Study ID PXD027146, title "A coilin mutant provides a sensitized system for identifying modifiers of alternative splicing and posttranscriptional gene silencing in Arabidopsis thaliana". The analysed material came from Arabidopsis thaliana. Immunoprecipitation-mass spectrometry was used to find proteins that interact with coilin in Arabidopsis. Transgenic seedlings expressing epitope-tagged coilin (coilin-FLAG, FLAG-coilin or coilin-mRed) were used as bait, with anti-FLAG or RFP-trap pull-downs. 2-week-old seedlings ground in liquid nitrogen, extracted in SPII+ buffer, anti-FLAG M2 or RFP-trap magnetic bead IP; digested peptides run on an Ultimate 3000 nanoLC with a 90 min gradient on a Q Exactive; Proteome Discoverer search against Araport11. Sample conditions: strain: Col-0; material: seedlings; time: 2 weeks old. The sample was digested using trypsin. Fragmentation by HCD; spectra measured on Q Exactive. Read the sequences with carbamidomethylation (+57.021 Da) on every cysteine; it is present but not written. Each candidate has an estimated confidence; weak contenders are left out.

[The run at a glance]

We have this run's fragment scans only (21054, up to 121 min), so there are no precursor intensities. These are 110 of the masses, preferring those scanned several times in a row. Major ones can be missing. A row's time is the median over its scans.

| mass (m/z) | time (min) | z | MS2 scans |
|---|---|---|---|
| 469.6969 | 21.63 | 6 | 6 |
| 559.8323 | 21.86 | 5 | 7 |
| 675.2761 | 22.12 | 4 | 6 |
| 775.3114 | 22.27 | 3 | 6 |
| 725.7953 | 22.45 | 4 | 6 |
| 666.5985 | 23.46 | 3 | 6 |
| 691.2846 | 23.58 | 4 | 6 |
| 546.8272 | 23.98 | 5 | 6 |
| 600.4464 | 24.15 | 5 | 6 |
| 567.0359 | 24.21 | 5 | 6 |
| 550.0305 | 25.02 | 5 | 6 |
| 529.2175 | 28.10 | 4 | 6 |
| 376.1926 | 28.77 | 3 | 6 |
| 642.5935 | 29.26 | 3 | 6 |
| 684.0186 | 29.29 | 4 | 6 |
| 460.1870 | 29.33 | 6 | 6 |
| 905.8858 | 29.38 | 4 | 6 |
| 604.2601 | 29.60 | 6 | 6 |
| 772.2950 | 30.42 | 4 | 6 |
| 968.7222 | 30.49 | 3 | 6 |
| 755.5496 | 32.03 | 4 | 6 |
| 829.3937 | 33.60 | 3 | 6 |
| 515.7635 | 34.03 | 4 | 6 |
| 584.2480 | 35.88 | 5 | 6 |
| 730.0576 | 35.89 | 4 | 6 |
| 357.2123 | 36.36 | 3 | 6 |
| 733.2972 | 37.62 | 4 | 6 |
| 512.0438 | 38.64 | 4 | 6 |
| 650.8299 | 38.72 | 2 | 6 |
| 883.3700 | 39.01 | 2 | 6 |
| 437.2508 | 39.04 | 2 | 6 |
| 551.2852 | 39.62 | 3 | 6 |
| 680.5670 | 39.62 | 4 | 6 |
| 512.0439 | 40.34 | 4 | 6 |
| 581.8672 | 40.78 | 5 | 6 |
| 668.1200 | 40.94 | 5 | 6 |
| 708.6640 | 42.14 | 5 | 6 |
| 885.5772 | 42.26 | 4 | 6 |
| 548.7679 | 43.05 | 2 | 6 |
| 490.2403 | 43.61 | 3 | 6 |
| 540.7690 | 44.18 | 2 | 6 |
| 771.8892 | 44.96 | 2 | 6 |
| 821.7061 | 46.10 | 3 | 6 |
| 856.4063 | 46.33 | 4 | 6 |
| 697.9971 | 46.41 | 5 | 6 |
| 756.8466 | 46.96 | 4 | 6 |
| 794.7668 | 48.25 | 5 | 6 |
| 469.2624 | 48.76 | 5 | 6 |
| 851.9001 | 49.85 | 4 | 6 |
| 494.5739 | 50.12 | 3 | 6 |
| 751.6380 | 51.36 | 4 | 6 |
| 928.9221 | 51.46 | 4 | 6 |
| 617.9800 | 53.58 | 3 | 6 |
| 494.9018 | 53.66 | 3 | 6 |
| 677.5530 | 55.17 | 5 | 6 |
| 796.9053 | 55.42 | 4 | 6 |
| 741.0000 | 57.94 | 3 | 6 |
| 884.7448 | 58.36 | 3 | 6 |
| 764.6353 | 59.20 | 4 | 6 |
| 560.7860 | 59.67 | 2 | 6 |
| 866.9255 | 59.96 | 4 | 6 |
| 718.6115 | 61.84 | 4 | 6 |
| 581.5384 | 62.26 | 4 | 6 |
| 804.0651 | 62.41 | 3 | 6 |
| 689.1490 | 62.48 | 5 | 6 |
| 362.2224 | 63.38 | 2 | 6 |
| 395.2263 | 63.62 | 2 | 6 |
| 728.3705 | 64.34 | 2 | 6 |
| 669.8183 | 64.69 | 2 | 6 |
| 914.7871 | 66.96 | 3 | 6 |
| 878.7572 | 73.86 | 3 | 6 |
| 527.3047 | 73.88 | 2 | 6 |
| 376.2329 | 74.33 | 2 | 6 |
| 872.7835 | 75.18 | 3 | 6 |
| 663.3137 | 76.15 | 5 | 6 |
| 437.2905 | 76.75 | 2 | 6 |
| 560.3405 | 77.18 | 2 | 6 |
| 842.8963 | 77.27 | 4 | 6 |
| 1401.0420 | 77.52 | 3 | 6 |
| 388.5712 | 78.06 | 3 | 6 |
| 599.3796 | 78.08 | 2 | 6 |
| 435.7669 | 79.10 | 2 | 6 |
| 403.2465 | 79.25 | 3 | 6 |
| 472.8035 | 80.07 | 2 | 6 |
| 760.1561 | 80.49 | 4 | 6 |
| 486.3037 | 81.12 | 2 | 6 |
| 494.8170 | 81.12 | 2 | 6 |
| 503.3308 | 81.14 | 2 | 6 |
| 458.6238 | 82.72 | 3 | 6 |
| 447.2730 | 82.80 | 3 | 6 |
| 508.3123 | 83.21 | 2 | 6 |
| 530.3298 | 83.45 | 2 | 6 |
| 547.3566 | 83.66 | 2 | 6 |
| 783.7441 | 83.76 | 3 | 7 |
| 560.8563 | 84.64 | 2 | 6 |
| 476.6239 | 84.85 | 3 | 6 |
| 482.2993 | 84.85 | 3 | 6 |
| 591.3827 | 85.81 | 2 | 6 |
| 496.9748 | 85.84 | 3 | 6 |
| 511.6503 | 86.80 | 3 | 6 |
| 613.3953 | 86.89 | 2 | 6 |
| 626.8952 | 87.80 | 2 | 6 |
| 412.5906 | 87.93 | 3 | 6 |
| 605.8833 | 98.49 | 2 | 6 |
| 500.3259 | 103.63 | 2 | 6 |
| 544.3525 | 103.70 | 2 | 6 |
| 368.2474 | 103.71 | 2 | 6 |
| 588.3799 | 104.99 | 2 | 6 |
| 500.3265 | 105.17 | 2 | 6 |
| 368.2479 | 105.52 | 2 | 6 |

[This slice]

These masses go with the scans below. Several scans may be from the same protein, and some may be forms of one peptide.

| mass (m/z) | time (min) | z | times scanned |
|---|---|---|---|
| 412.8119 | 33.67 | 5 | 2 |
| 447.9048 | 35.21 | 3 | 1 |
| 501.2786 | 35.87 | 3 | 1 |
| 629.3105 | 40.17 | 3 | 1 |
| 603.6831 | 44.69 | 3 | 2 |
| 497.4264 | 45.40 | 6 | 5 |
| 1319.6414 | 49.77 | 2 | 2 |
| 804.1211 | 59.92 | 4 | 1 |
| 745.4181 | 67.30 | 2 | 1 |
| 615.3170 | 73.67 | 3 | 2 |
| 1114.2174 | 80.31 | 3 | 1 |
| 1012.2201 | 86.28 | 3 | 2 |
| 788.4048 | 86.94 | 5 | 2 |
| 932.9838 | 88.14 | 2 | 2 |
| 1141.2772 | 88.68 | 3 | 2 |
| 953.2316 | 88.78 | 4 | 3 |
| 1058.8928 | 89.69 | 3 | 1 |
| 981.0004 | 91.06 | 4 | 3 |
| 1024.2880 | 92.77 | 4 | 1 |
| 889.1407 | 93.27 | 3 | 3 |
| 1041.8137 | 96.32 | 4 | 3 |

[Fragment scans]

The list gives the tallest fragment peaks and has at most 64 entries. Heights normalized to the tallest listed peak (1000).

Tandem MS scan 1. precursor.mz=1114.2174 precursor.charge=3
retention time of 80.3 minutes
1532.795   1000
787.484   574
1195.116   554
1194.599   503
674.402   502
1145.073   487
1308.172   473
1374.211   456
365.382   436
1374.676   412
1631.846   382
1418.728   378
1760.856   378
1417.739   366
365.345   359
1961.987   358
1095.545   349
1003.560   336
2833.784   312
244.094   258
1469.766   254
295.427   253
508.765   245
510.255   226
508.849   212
Ranking:
  GFDQFMNLVVDNTVEVNGDDKTDIGMVVIR: 90%
Peak annotations: 244.09 -> internal DQ, 674.40 -> y6, 787.48 -> y7, 1003.56 -> y9, 1095.55 -> y20++, 1145.07 -> y21++, 1194.60 -> y22++, 1308.17 -> y24++, 1418.73 -> y13, 1631.85 -> y15

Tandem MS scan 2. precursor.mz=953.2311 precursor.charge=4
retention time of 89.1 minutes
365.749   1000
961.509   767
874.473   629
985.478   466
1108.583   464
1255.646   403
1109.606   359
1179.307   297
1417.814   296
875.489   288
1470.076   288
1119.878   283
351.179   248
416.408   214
Ranking:
  NHVYLVMGAIEKEGYTLYCTVLFFSPQGQFLGK: 60%
Peak annotations: 351.18 -> b3, 874.47 -> y8, 961.51 -> y9, 985.48 -> b9, 1108.58 -> y10, 1255.65 -> y11

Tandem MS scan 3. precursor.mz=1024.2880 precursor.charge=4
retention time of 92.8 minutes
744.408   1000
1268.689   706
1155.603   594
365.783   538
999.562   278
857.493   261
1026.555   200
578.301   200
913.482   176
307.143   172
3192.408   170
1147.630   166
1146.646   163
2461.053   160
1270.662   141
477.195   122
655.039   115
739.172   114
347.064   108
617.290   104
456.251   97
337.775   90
Ranking:
  AESDLRQLLEIPSEYSVLFLQGGATTQFAALPLNLCK with an M+1 precursor: 85%
Peak annotations: 307.14 -> y2, 456.25 -> y8-NH3++, 477.20 -> internal PSEY, 578.30 -> b10++, 744.41 -> y6, 857.49 -> y7, 913.48 -> b8, 999.56 -> y9, 1026.56 -> b9, 1146.65 -> y10, 1155.60 -> b10, 1268.69 -> b11

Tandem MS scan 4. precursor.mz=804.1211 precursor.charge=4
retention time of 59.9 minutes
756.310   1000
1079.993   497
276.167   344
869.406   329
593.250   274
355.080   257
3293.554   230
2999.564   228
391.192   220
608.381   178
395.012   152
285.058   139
Ranking:
  GMGTNLFDKPSHPNSPTVYDWLYSDDTR: 60%
Peak annotations: 276.17 -> y2, 391.19 -> y3, 593.25 -> y5, 756.31 -> y6, 869.41 -> y7, 1079.99 -> b20++

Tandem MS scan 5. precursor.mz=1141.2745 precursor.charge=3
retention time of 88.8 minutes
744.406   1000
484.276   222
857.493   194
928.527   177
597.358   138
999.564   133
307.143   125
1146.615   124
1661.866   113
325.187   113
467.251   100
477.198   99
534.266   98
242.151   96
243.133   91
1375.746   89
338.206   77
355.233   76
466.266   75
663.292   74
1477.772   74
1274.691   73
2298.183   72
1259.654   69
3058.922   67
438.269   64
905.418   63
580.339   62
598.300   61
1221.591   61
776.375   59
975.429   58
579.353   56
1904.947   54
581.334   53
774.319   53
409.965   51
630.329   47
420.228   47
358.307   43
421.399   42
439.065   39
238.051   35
Ranking:
  QLLEIPSEYSVLFLQGGATTQFAALPLNLCK: 99%
Peak annotations: 242.15 -> b2, 243.13 -> internal LE, 307.14 -> y2, 325.19 -> internal PLN, 338.21 -> b3-NH3, 355.23 -> b3, 420.23 -> y3, 438.27 -> internal LPLN, 466.27 -> b4-H2O, 467.25 -> b4-NH3, 477.20 -> internal PSEY, 484.28 -> b4, 534.27 -> y4, 579.35 -> b5-H2O, 580.34 -> b5-NH3, 597.36 -> b5, 598.30 -> internal PLNLC, 630.33 -> y5-NH3, 744.41 -> y6, 857.49 -> y7, 928.53 -> y8, 999.56 -> y9, 1259.65 -> b11, 1274.69 -> y11, 1375.75 -> y12, 1661.87 -> y16

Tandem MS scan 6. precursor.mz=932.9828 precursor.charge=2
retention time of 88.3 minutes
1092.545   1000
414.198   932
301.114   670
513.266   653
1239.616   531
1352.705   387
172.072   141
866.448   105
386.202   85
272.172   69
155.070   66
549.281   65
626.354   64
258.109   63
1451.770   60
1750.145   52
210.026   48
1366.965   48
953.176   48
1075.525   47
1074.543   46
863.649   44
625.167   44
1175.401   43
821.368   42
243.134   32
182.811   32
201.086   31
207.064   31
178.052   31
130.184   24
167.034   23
Ranking:
  [+43.0058]-GAELVLFPEGFIGGYPR: 90%
Peak annotations: 172.07 -> b2, 201.09 -> internal AE, 243.13 -> internal EL, 272.17 -> y2, 301.11 -> b3, 386.20 -> a4, 414.20 -> b4, 513.27 -> b5, 549.28 -> y5, 626.35 -> b6, 866.45 -> y8, 1074.54 -> y10-H2O, 1075.53 -> y10-NH3, 1092.55 -> y10, 1239.62 -> y11, 1352.71 -> y12, 1451.77 -> y13

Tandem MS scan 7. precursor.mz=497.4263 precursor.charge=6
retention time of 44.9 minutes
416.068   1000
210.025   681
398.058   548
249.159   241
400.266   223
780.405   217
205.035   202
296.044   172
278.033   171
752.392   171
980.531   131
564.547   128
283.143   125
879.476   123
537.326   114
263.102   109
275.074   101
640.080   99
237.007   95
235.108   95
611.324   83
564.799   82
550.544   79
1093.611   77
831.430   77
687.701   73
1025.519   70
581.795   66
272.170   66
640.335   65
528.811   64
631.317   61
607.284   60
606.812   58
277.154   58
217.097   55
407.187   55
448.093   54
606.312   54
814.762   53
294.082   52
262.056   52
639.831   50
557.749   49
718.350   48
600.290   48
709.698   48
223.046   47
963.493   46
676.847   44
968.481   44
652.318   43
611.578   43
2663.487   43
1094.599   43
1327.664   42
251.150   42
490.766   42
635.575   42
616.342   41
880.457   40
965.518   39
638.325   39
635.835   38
Ranking:
  LYFDSVGHYSRPDVLHLTVNEHPRK: 90%
Peak annotations: 249.16 -> a2, 277.15 -> b2, 400.27 -> y3, 490.77 -> y8++, 537.33 -> y4, 687.70 -> y17+++, 752.39 -> y19+++, 780.41 -> y6, 879.48 -> y7, 963.49 -> y8-NH3, 980.53 -> y8, 1093.61 -> y9

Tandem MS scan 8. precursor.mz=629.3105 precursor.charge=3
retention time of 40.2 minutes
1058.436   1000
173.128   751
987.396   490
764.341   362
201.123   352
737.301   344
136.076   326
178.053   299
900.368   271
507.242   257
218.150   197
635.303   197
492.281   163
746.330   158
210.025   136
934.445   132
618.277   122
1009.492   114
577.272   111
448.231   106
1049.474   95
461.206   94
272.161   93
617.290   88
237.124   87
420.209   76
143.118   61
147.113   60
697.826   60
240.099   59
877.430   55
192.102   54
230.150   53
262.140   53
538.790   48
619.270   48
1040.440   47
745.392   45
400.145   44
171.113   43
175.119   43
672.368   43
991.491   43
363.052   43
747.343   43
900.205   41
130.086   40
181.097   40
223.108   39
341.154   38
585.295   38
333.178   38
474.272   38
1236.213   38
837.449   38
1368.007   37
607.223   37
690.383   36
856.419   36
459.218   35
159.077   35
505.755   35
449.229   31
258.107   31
Ranking:
  YTKVPTFDGLEQSSDAK: 99%
Peak annotations: 130.09 -> y1-NH3, 136.08 -> imm(Y), 147.11 -> y1, 201.12 -> y2-NH3, 218.15 -> y2, 237.12 -> a2, 333.18 -> y3, 420.21 -> y4, 459.22 -> y9-NH3++, 461.21 -> internal PTFD, 474.27 -> b4-H2O, 492.28 -> b4, 507.24 -> y5, 617.29 -> y6-H2O, 618.28 -> y6-NH3, 635.30 -> y6, 672.37 -> b6-H2O, 690.38 -> b6, 697.83 -> y13++, 746.33 -> y7-H2O, 764.34 -> y7, 837.45 -> b7, 877.43 -> y8, 934.45 -> y9, 991.49 -> b9-H2O, 1009.49 -> b9, 1049.47 -> y10

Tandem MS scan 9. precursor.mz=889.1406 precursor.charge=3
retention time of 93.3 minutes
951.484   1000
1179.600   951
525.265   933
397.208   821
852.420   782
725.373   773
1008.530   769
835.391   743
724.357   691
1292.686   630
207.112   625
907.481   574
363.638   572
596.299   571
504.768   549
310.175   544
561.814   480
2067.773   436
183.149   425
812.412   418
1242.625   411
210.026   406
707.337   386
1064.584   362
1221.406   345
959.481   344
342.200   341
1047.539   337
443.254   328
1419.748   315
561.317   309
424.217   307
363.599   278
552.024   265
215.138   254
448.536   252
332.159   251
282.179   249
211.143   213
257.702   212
Ranking:
  AYPLADSQLSITILDLVQQATNYK: 99%
Peak annotations: 183.15 -> internal PL-CO, 207.11 -> a2, 211.14 -> internal PL, 215.14 -> internal IT, 282.18 -> internal PLA, 310.18 -> y2, 332.16 -> b3, 342.20 -> internal ILD, 397.21 -> internal PLAD, 424.22 -> y3, 525.27 -> y4, 596.30 -> y5, 707.34 -> y6-NH3, 724.36 -> y6, 835.39 -> y7-NH3, 852.42 -> y7, 951.48 -> y8, 959.48 -> b9, 1047.54 -> y9-NH3, 1064.58 -> y9, 1179.60 -> y10, 1242.63 -> b12-H2O, 1292.69 -> y11

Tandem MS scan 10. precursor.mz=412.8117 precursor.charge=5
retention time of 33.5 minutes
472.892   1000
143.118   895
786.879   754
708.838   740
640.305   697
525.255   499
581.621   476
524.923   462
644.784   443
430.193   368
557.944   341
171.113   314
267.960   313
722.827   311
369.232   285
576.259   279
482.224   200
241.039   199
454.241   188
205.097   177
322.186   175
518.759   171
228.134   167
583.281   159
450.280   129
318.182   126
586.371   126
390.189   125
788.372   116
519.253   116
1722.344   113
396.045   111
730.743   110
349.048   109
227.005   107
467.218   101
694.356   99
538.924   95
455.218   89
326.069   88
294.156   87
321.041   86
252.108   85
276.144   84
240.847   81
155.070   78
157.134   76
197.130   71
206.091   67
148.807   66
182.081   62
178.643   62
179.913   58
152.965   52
Ranking:
  FGLAVGVHNEEGRDEFRK: 99%
Peak annotations: 143.12 -> internal GL-CO, 171.11 -> internal GL, 205.10 -> b2, 228.13 -> internal AVG, 252.11 -> internal HN, 294.16 -> internal GVH, 318.18 -> b3, 450.28 -> y3, 454.24 -> y7++, 472.89 -> y11+++, 518.76 -> y8++, 524.92 -> y13+++, 525.26 -> y13+++ 13C, 557.94 -> y14+++, 581.62 -> y15+++, 583.28 -> y9++, 640.31 -> y10++, 694.36 -> y5, 708.84 -> y11++, 786.88 -> y13++

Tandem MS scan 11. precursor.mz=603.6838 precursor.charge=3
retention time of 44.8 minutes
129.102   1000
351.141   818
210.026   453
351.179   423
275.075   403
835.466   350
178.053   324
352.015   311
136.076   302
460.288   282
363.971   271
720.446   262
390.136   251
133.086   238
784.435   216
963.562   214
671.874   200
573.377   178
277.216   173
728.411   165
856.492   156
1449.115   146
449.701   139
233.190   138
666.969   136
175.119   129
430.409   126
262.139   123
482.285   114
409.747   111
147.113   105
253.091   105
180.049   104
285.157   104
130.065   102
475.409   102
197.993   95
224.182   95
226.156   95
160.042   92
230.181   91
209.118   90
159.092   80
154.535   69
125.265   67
Ranking:
  PKQIHEIKDFLLTAR: 99%
Peak annotations: 175.12 -> y1, 226.16 -> b2, 460.29 -> y4, 482.29 -> y8++, 573.38 -> y5, 671.87 -> y11++, 720.45 -> y6, 728.41 -> y12++, 835.47 -> y7, 856.49 -> y14++, 963.56 -> y8

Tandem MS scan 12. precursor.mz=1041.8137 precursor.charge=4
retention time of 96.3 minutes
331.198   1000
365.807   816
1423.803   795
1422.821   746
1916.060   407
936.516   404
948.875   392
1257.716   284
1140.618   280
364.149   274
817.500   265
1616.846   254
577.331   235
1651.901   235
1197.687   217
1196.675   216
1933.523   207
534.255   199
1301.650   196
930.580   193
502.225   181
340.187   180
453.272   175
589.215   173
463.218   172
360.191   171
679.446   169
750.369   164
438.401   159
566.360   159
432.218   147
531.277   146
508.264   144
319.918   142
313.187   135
Ranking:
  GISEFVVMAADAEPLEILLHLPLLAEDKNVPYVFVPSK: 60%
Peak annotations: 313.19 -> y3-H2O, 331.20 -> y3, 340.19 -> internal EPL, 360.19 -> internal VPY, 364.15 -> internal SEF, 453.27 -> internal PLEI, 463.22 -> internal SEFV, 534.26 -> b5, 577.33 -> y5, 936.52 -> y8, 948.88 -> y25+++, 1196.68 -> y21++, 1422.82 -> y25++, 1916.06 -> y17

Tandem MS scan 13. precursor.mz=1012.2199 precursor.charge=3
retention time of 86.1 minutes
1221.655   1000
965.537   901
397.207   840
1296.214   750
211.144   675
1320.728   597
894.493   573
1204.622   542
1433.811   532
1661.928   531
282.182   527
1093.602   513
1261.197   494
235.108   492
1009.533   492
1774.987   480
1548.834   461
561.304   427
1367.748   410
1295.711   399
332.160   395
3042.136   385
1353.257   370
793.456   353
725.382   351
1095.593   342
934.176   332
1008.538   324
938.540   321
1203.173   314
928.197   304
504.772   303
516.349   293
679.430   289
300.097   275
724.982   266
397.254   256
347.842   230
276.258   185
Relative to scan 9, this peptide measures about 369.24 Da heavier. Shared peaks include scan 9's b3. Shifted by that mass: scan 9's y3 to 793.46 (y6 here), y4 to 894.49 (y7 here), y5 to 965.54 (y8 here), y6 to 1093.60 (y9 here), y7 to 1221.66 (y10 here).
Ranking:
  AYPLADSQLSITILDLVQQATNYKQLK: 99%
Peak annotations: 211.14 -> internal PL, 235.11 -> b2, 282.18 -> internal PLA, 332.16 -> b3, 397.21 -> internal PLAD, 516.35 -> y4, 793.46 -> y6, 894.49 -> y7, 938.54 -> y16++, 965.54 -> y8, 1093.60 -> y9, 1204.62 -> y10-NH3, 1221.66 -> y10, 1295.71 -> y23++, 1296.21 -> y23++ 13C, 1320.73 -> y11, 1433.81 -> y12, 1548.83 -> y13, 1661.93 -> y14, 1774.99 -> y15

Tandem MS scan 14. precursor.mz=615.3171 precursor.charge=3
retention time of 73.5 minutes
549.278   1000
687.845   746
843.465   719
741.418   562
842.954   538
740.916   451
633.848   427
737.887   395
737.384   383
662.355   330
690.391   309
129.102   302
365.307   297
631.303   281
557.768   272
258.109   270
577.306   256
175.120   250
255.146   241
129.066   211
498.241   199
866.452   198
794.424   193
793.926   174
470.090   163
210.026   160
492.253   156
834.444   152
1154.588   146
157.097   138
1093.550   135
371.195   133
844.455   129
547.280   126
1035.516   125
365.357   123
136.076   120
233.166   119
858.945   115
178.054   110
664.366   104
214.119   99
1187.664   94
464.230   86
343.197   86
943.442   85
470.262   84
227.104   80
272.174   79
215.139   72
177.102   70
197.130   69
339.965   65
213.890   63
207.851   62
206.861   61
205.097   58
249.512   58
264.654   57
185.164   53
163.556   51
Relative to scan 6, this peptide measures about 21.02 Da lighter. The peaks in common include scan 6's y2, y5 and y8.
Ranking:
  GAELVLFPEGFIGGYPR, carrying a sodium ion in place of a proton (+21.982 Da) at an undetermined site: 90%
Peak annotations: 129.07 -> b2, 136.08 -> imm(Y), 175.12 -> y1, 255.15 -> y2-NH3, 258.11 -> b3, 272.17 -> y2, 343.20 -> a4, 371.20 -> b4, 470.26 -> b5, 492.25 -> y4, 549.28 -> y5, 557.77 -> y10++, 631.30 -> y11++, 662.36 -> y6, 687.85 -> y12++, 737.38 -> y13++, 737.89 -> y13++ 13C, 793.93 -> y14++, 794.42 -> y14++ 13C, 866.45 -> y8, 1035.52 -> b10

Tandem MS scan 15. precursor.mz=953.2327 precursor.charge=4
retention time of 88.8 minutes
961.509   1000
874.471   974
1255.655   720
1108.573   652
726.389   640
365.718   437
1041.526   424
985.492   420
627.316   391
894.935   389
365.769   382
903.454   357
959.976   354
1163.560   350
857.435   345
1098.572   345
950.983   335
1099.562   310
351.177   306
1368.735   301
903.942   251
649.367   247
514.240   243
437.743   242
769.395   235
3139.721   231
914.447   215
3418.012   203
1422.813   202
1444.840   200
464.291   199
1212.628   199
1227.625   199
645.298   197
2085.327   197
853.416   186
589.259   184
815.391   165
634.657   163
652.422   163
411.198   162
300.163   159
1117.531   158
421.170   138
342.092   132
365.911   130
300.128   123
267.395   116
Ranking:
  NHVYLVMGAIEKEGYTLYCTVLFFSPQGQFLGK: 99%
Peak annotations: 351.18 -> b3, 411.20 -> internal PQGQ, 437.74 -> y8++, 464.29 -> y4, 514.24 -> b4, 627.32 -> b5, 649.37 -> y6, 726.39 -> b6, 857.44 -> b7, 874.47 -> y8, 894.94 -> b16-NH3++, 903.45 -> b16++, 914.45 -> b8, 950.98 -> b17-H2O++, 959.98 -> b17++, 961.51 -> y9, 985.49 -> b9, 1041.53 -> b18++, 1098.57 -> b10, 1099.56 -> y29+++, 1108.57 -> y10, 1163.56 -> y20++, 1227.63 -> b11, 1255.66 -> y11, 1368.74 -> y12

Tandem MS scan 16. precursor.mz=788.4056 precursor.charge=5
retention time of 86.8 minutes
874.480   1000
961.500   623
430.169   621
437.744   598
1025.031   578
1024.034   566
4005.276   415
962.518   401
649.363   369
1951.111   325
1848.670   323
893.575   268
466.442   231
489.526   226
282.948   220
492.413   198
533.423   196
Compared with scan 15, this peptide measures about 128.09 Da heavier. Recurring here: scan 15's y6, y8, y8++ and y9. Shifted by that mass, divided by the ion's charge: that scan's b17++ to 1024.03 (b18++ here).
Ranking:
  KNHVYLVMGAIEKEGYTLYCTVLFFSPQGQFLGK: 60%
Peak annotations: 437.74 -> y8++, 649.36 -> y6, 874.48 -> y8, 961.50 -> y9, 1024.03 -> b18++

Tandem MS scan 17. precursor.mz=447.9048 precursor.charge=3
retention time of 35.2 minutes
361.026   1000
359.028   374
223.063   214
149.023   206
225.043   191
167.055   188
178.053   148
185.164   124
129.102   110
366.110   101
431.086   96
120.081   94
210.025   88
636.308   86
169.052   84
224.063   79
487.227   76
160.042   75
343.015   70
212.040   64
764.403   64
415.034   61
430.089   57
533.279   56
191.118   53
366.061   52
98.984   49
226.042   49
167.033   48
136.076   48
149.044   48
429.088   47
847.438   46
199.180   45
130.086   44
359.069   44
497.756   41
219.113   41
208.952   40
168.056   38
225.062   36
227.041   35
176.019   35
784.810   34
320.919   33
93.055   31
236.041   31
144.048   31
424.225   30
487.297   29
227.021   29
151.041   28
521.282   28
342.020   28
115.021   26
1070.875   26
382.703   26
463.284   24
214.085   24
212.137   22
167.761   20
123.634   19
Ranking:
  LVAFM[+15.9949]KDFQAR: 90%
Peak annotations: 120.08 -> imm(F), 185.16 -> a2, 382.70 -> y6++, 521.28 -> y4, 636.31 -> y5, 764.40 -> y6, 847.44 -> y7-CH4SO

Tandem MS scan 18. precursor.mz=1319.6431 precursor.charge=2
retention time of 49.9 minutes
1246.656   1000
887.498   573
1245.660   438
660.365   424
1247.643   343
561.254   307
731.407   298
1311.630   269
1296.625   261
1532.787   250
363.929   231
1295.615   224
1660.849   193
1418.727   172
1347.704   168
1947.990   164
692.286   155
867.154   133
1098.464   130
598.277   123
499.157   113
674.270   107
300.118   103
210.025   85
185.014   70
Ranking:
  [+42.0106]-SSTKDMSTVQNATPFNGVAPSTTVR: 90%
Peak annotations: 300.12 -> b3-H2O, 561.25 -> b5, 660.37 -> y6, 692.29 -> b6, 731.41 -> y7, 887.50 -> y9, 1245.66 -> y12

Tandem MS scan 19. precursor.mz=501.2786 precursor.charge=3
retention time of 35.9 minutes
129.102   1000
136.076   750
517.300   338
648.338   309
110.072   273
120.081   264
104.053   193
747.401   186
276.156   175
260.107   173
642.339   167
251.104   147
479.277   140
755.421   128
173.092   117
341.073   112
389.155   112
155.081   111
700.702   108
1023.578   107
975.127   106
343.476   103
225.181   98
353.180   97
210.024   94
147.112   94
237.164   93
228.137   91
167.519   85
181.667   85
Ranking:
  KNHVYLVMGAIEK: 99%
Peak annotations: 104.05 -> imm(M), 110.07 -> imm(H), 129.10 -> y1-H2O, 136.08 -> imm(Y), 147.11 -> y1, 260.11 -> internal MGA, 276.16 -> y2, 479.28 -> b4, 517.30 -> y5, 642.34 -> b5, 648.34 -> y6, 747.40 -> y7, 755.42 -> b6

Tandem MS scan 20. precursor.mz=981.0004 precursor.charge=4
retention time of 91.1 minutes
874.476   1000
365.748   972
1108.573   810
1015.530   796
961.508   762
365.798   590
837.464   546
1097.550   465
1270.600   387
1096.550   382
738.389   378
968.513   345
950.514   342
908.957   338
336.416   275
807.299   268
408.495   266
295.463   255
Ranking:
  KN[-17.0265]HVYLVMGAIEKEGYTLYCTVLFFSPQGQFLGK: 30%
Peak annotations: 738.39 -> b6, 837.46 -> b7, 874.48 -> y8, 961.51 -> y9, 968.51 -> b8, 1015.53 -> b18++, 1096.55 -> b10, 1097.55 -> b10 13C, 1108.57 -> y10

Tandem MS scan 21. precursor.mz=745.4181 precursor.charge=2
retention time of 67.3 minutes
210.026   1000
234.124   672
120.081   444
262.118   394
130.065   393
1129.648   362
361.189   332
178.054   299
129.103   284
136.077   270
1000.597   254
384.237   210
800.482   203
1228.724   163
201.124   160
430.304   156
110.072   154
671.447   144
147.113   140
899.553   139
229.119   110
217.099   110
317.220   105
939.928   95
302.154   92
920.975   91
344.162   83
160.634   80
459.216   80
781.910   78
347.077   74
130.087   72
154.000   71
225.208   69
Ranking:
  NFVETVELQIGLK: 99%
Peak annotations: 120.08 -> imm(F), 129.10 -> y1-H2O, 130.09 -> y1-NH3, 147.11 -> y1, 201.12 -> internal TV, 229.12 -> internal VE, 234.12 -> a2, 262.12 -> b2, 317.22 -> y3, 344.16 -> b3-NH3, 361.19 -> b3, 430.30 -> y4, 671.45 -> y6, 800.48 -> y7, 899.55 -> y8, 1000.60 -> y9, 1129.65 -> y10, 1228.72 -> y11

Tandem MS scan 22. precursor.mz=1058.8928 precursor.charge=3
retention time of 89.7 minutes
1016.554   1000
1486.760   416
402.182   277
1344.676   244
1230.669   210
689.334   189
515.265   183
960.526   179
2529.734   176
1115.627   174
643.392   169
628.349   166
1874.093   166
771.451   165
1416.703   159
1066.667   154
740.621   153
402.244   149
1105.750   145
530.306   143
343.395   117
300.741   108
Ranking:
  LCQLIDEYTQILVVAADNVGSTQLQNIR: 75%
  ICQLIDEYTQILVVAADNVGSTQLQNIR: 15%
Leucine and isoleucine cannot be told apart here.
Peak annotations under the best match: 402.18 -> b3, 402.24 -> y3, 515.27 -> b4, 530.31 -> y4, 628.35 -> b5, 643.39 -> y5, 771.45 -> y6, 1016.55 -> y9, 1115.63 -> y10, 1344.68 -> y12, 1486.76 -> y14

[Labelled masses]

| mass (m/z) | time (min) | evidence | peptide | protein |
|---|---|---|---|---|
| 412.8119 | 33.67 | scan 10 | FGLAVGVHNEEGRDEFRK | NIT1 |
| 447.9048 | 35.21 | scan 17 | LVAFM[+15.9949]KDFQAR | PSAT2 |
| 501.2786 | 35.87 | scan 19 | KNHVYLVMGAIEK | NIT1 |
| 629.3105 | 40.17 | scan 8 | YTKVPTFDGLEQSSDAK | PSAT2 |
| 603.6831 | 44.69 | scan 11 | PKQIHEIKDFLLTAR | RPL38A |
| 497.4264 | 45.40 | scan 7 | LYFDSVGHYSRPDVLHLTVNEHPRK | NIT1 |
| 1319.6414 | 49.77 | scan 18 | [+42.0106]-SSTKDMSTVQNATPFNGVAPSTTVR | NIT1 |
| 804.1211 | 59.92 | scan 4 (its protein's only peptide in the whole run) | GMGTNLFDKPSHPNSPTVYDWLYSDDTR (uncertain) | DRMH1, if the peptide is right (rests on one peptide) |
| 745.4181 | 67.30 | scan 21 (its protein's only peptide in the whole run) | NFVETVELQIGLK | RPL10AB (rests on one peptide) |
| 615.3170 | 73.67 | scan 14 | GAELVLFPEGFIGGYPR, carrying a sodium ion in place of a proton (+21.982 Da) at an undetermined site | NIT1 |
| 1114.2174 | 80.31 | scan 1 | GFDQFMNLVVDNTVEVNGDDKTDIGMVVIR | F24K9.17 |
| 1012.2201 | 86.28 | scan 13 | AYPLADSQLSITILDLVQQATNYKQLK | Ribosomal protein L7Ae/L30e/S12e/Gadd45 family protein (F4K455) |
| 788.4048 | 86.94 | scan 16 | KNHVYLVMGAIEKEGYTLYCTVLFFSPQGQFLGK (uncertain) | NIT1, if the peptide is right |
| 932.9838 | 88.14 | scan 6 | [+43.0058]-GAELVLFPEGFIGGYPR | NIT1 |
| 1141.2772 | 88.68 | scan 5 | QLLEIPSEYSVLFLQGGATTQFAALPLNLCK | PSAT2 |
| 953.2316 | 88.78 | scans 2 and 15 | NHVYLVMGAIEKEGYTLYCTVLFFSPQGQFLGK | NIT1 |
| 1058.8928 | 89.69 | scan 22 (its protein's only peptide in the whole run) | LCQLIDEYTQILVVAADNVGSTQLQNIR (I or L uncertain) | RPP0B (or a close relative) (rests on one peptide) |
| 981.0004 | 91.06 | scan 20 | KN[-17.0265]HVYLVMGAIEKEGYTLYCTVLFFSPQGQFLGK (only a guess) | NIT1, if the peptide is right |
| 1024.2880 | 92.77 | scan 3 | AESDLRQLLEIPSEYSVLFLQGGATTQFAALPLNLCK with an M+1 precursor | PSAT2 |
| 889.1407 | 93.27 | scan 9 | AYPLADSQLSITILDLVQQATNYK | Ribosomal protein L7Ae/L30e/S12e/Gadd45 family protein (F4K455) |
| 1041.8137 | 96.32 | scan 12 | GISEFVVMAADAEPLEILLHLPLLAEDKNVPYVFVPSK (uncertain) | Ribosomal protein L7Ae/L30e/S12e/Gadd45 family protein (F4K455), if the peptide is right |

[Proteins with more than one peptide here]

- Scans 3, 5, 8 and 17: 4 peptides of Phosphoserine aminotransferase 2, chloroplastic (PSAT2, Q9SHP0). These scans cover residues 112-148, 186-202 and 410-420 of its 422 residues.
- Scans 6, 7, 10, 14, 15, 18 and 19: 6 peptides of Nitrilase 1 (NIT1, P32961). These scans cover residues 2-26, 57-73, 77-94, 116-149 and 305-329 of its 346 residues. Scans 2, 16 and 20 may belong here too.
- Scans 9 and 13: 2 peptides of Ribosomal protein L7Ae/L30e/S12e/Gadd45 family protein (At5g20160, F4K455). These scans cover residues 10-36 of its 160 residues. Scan 12 may belong here too.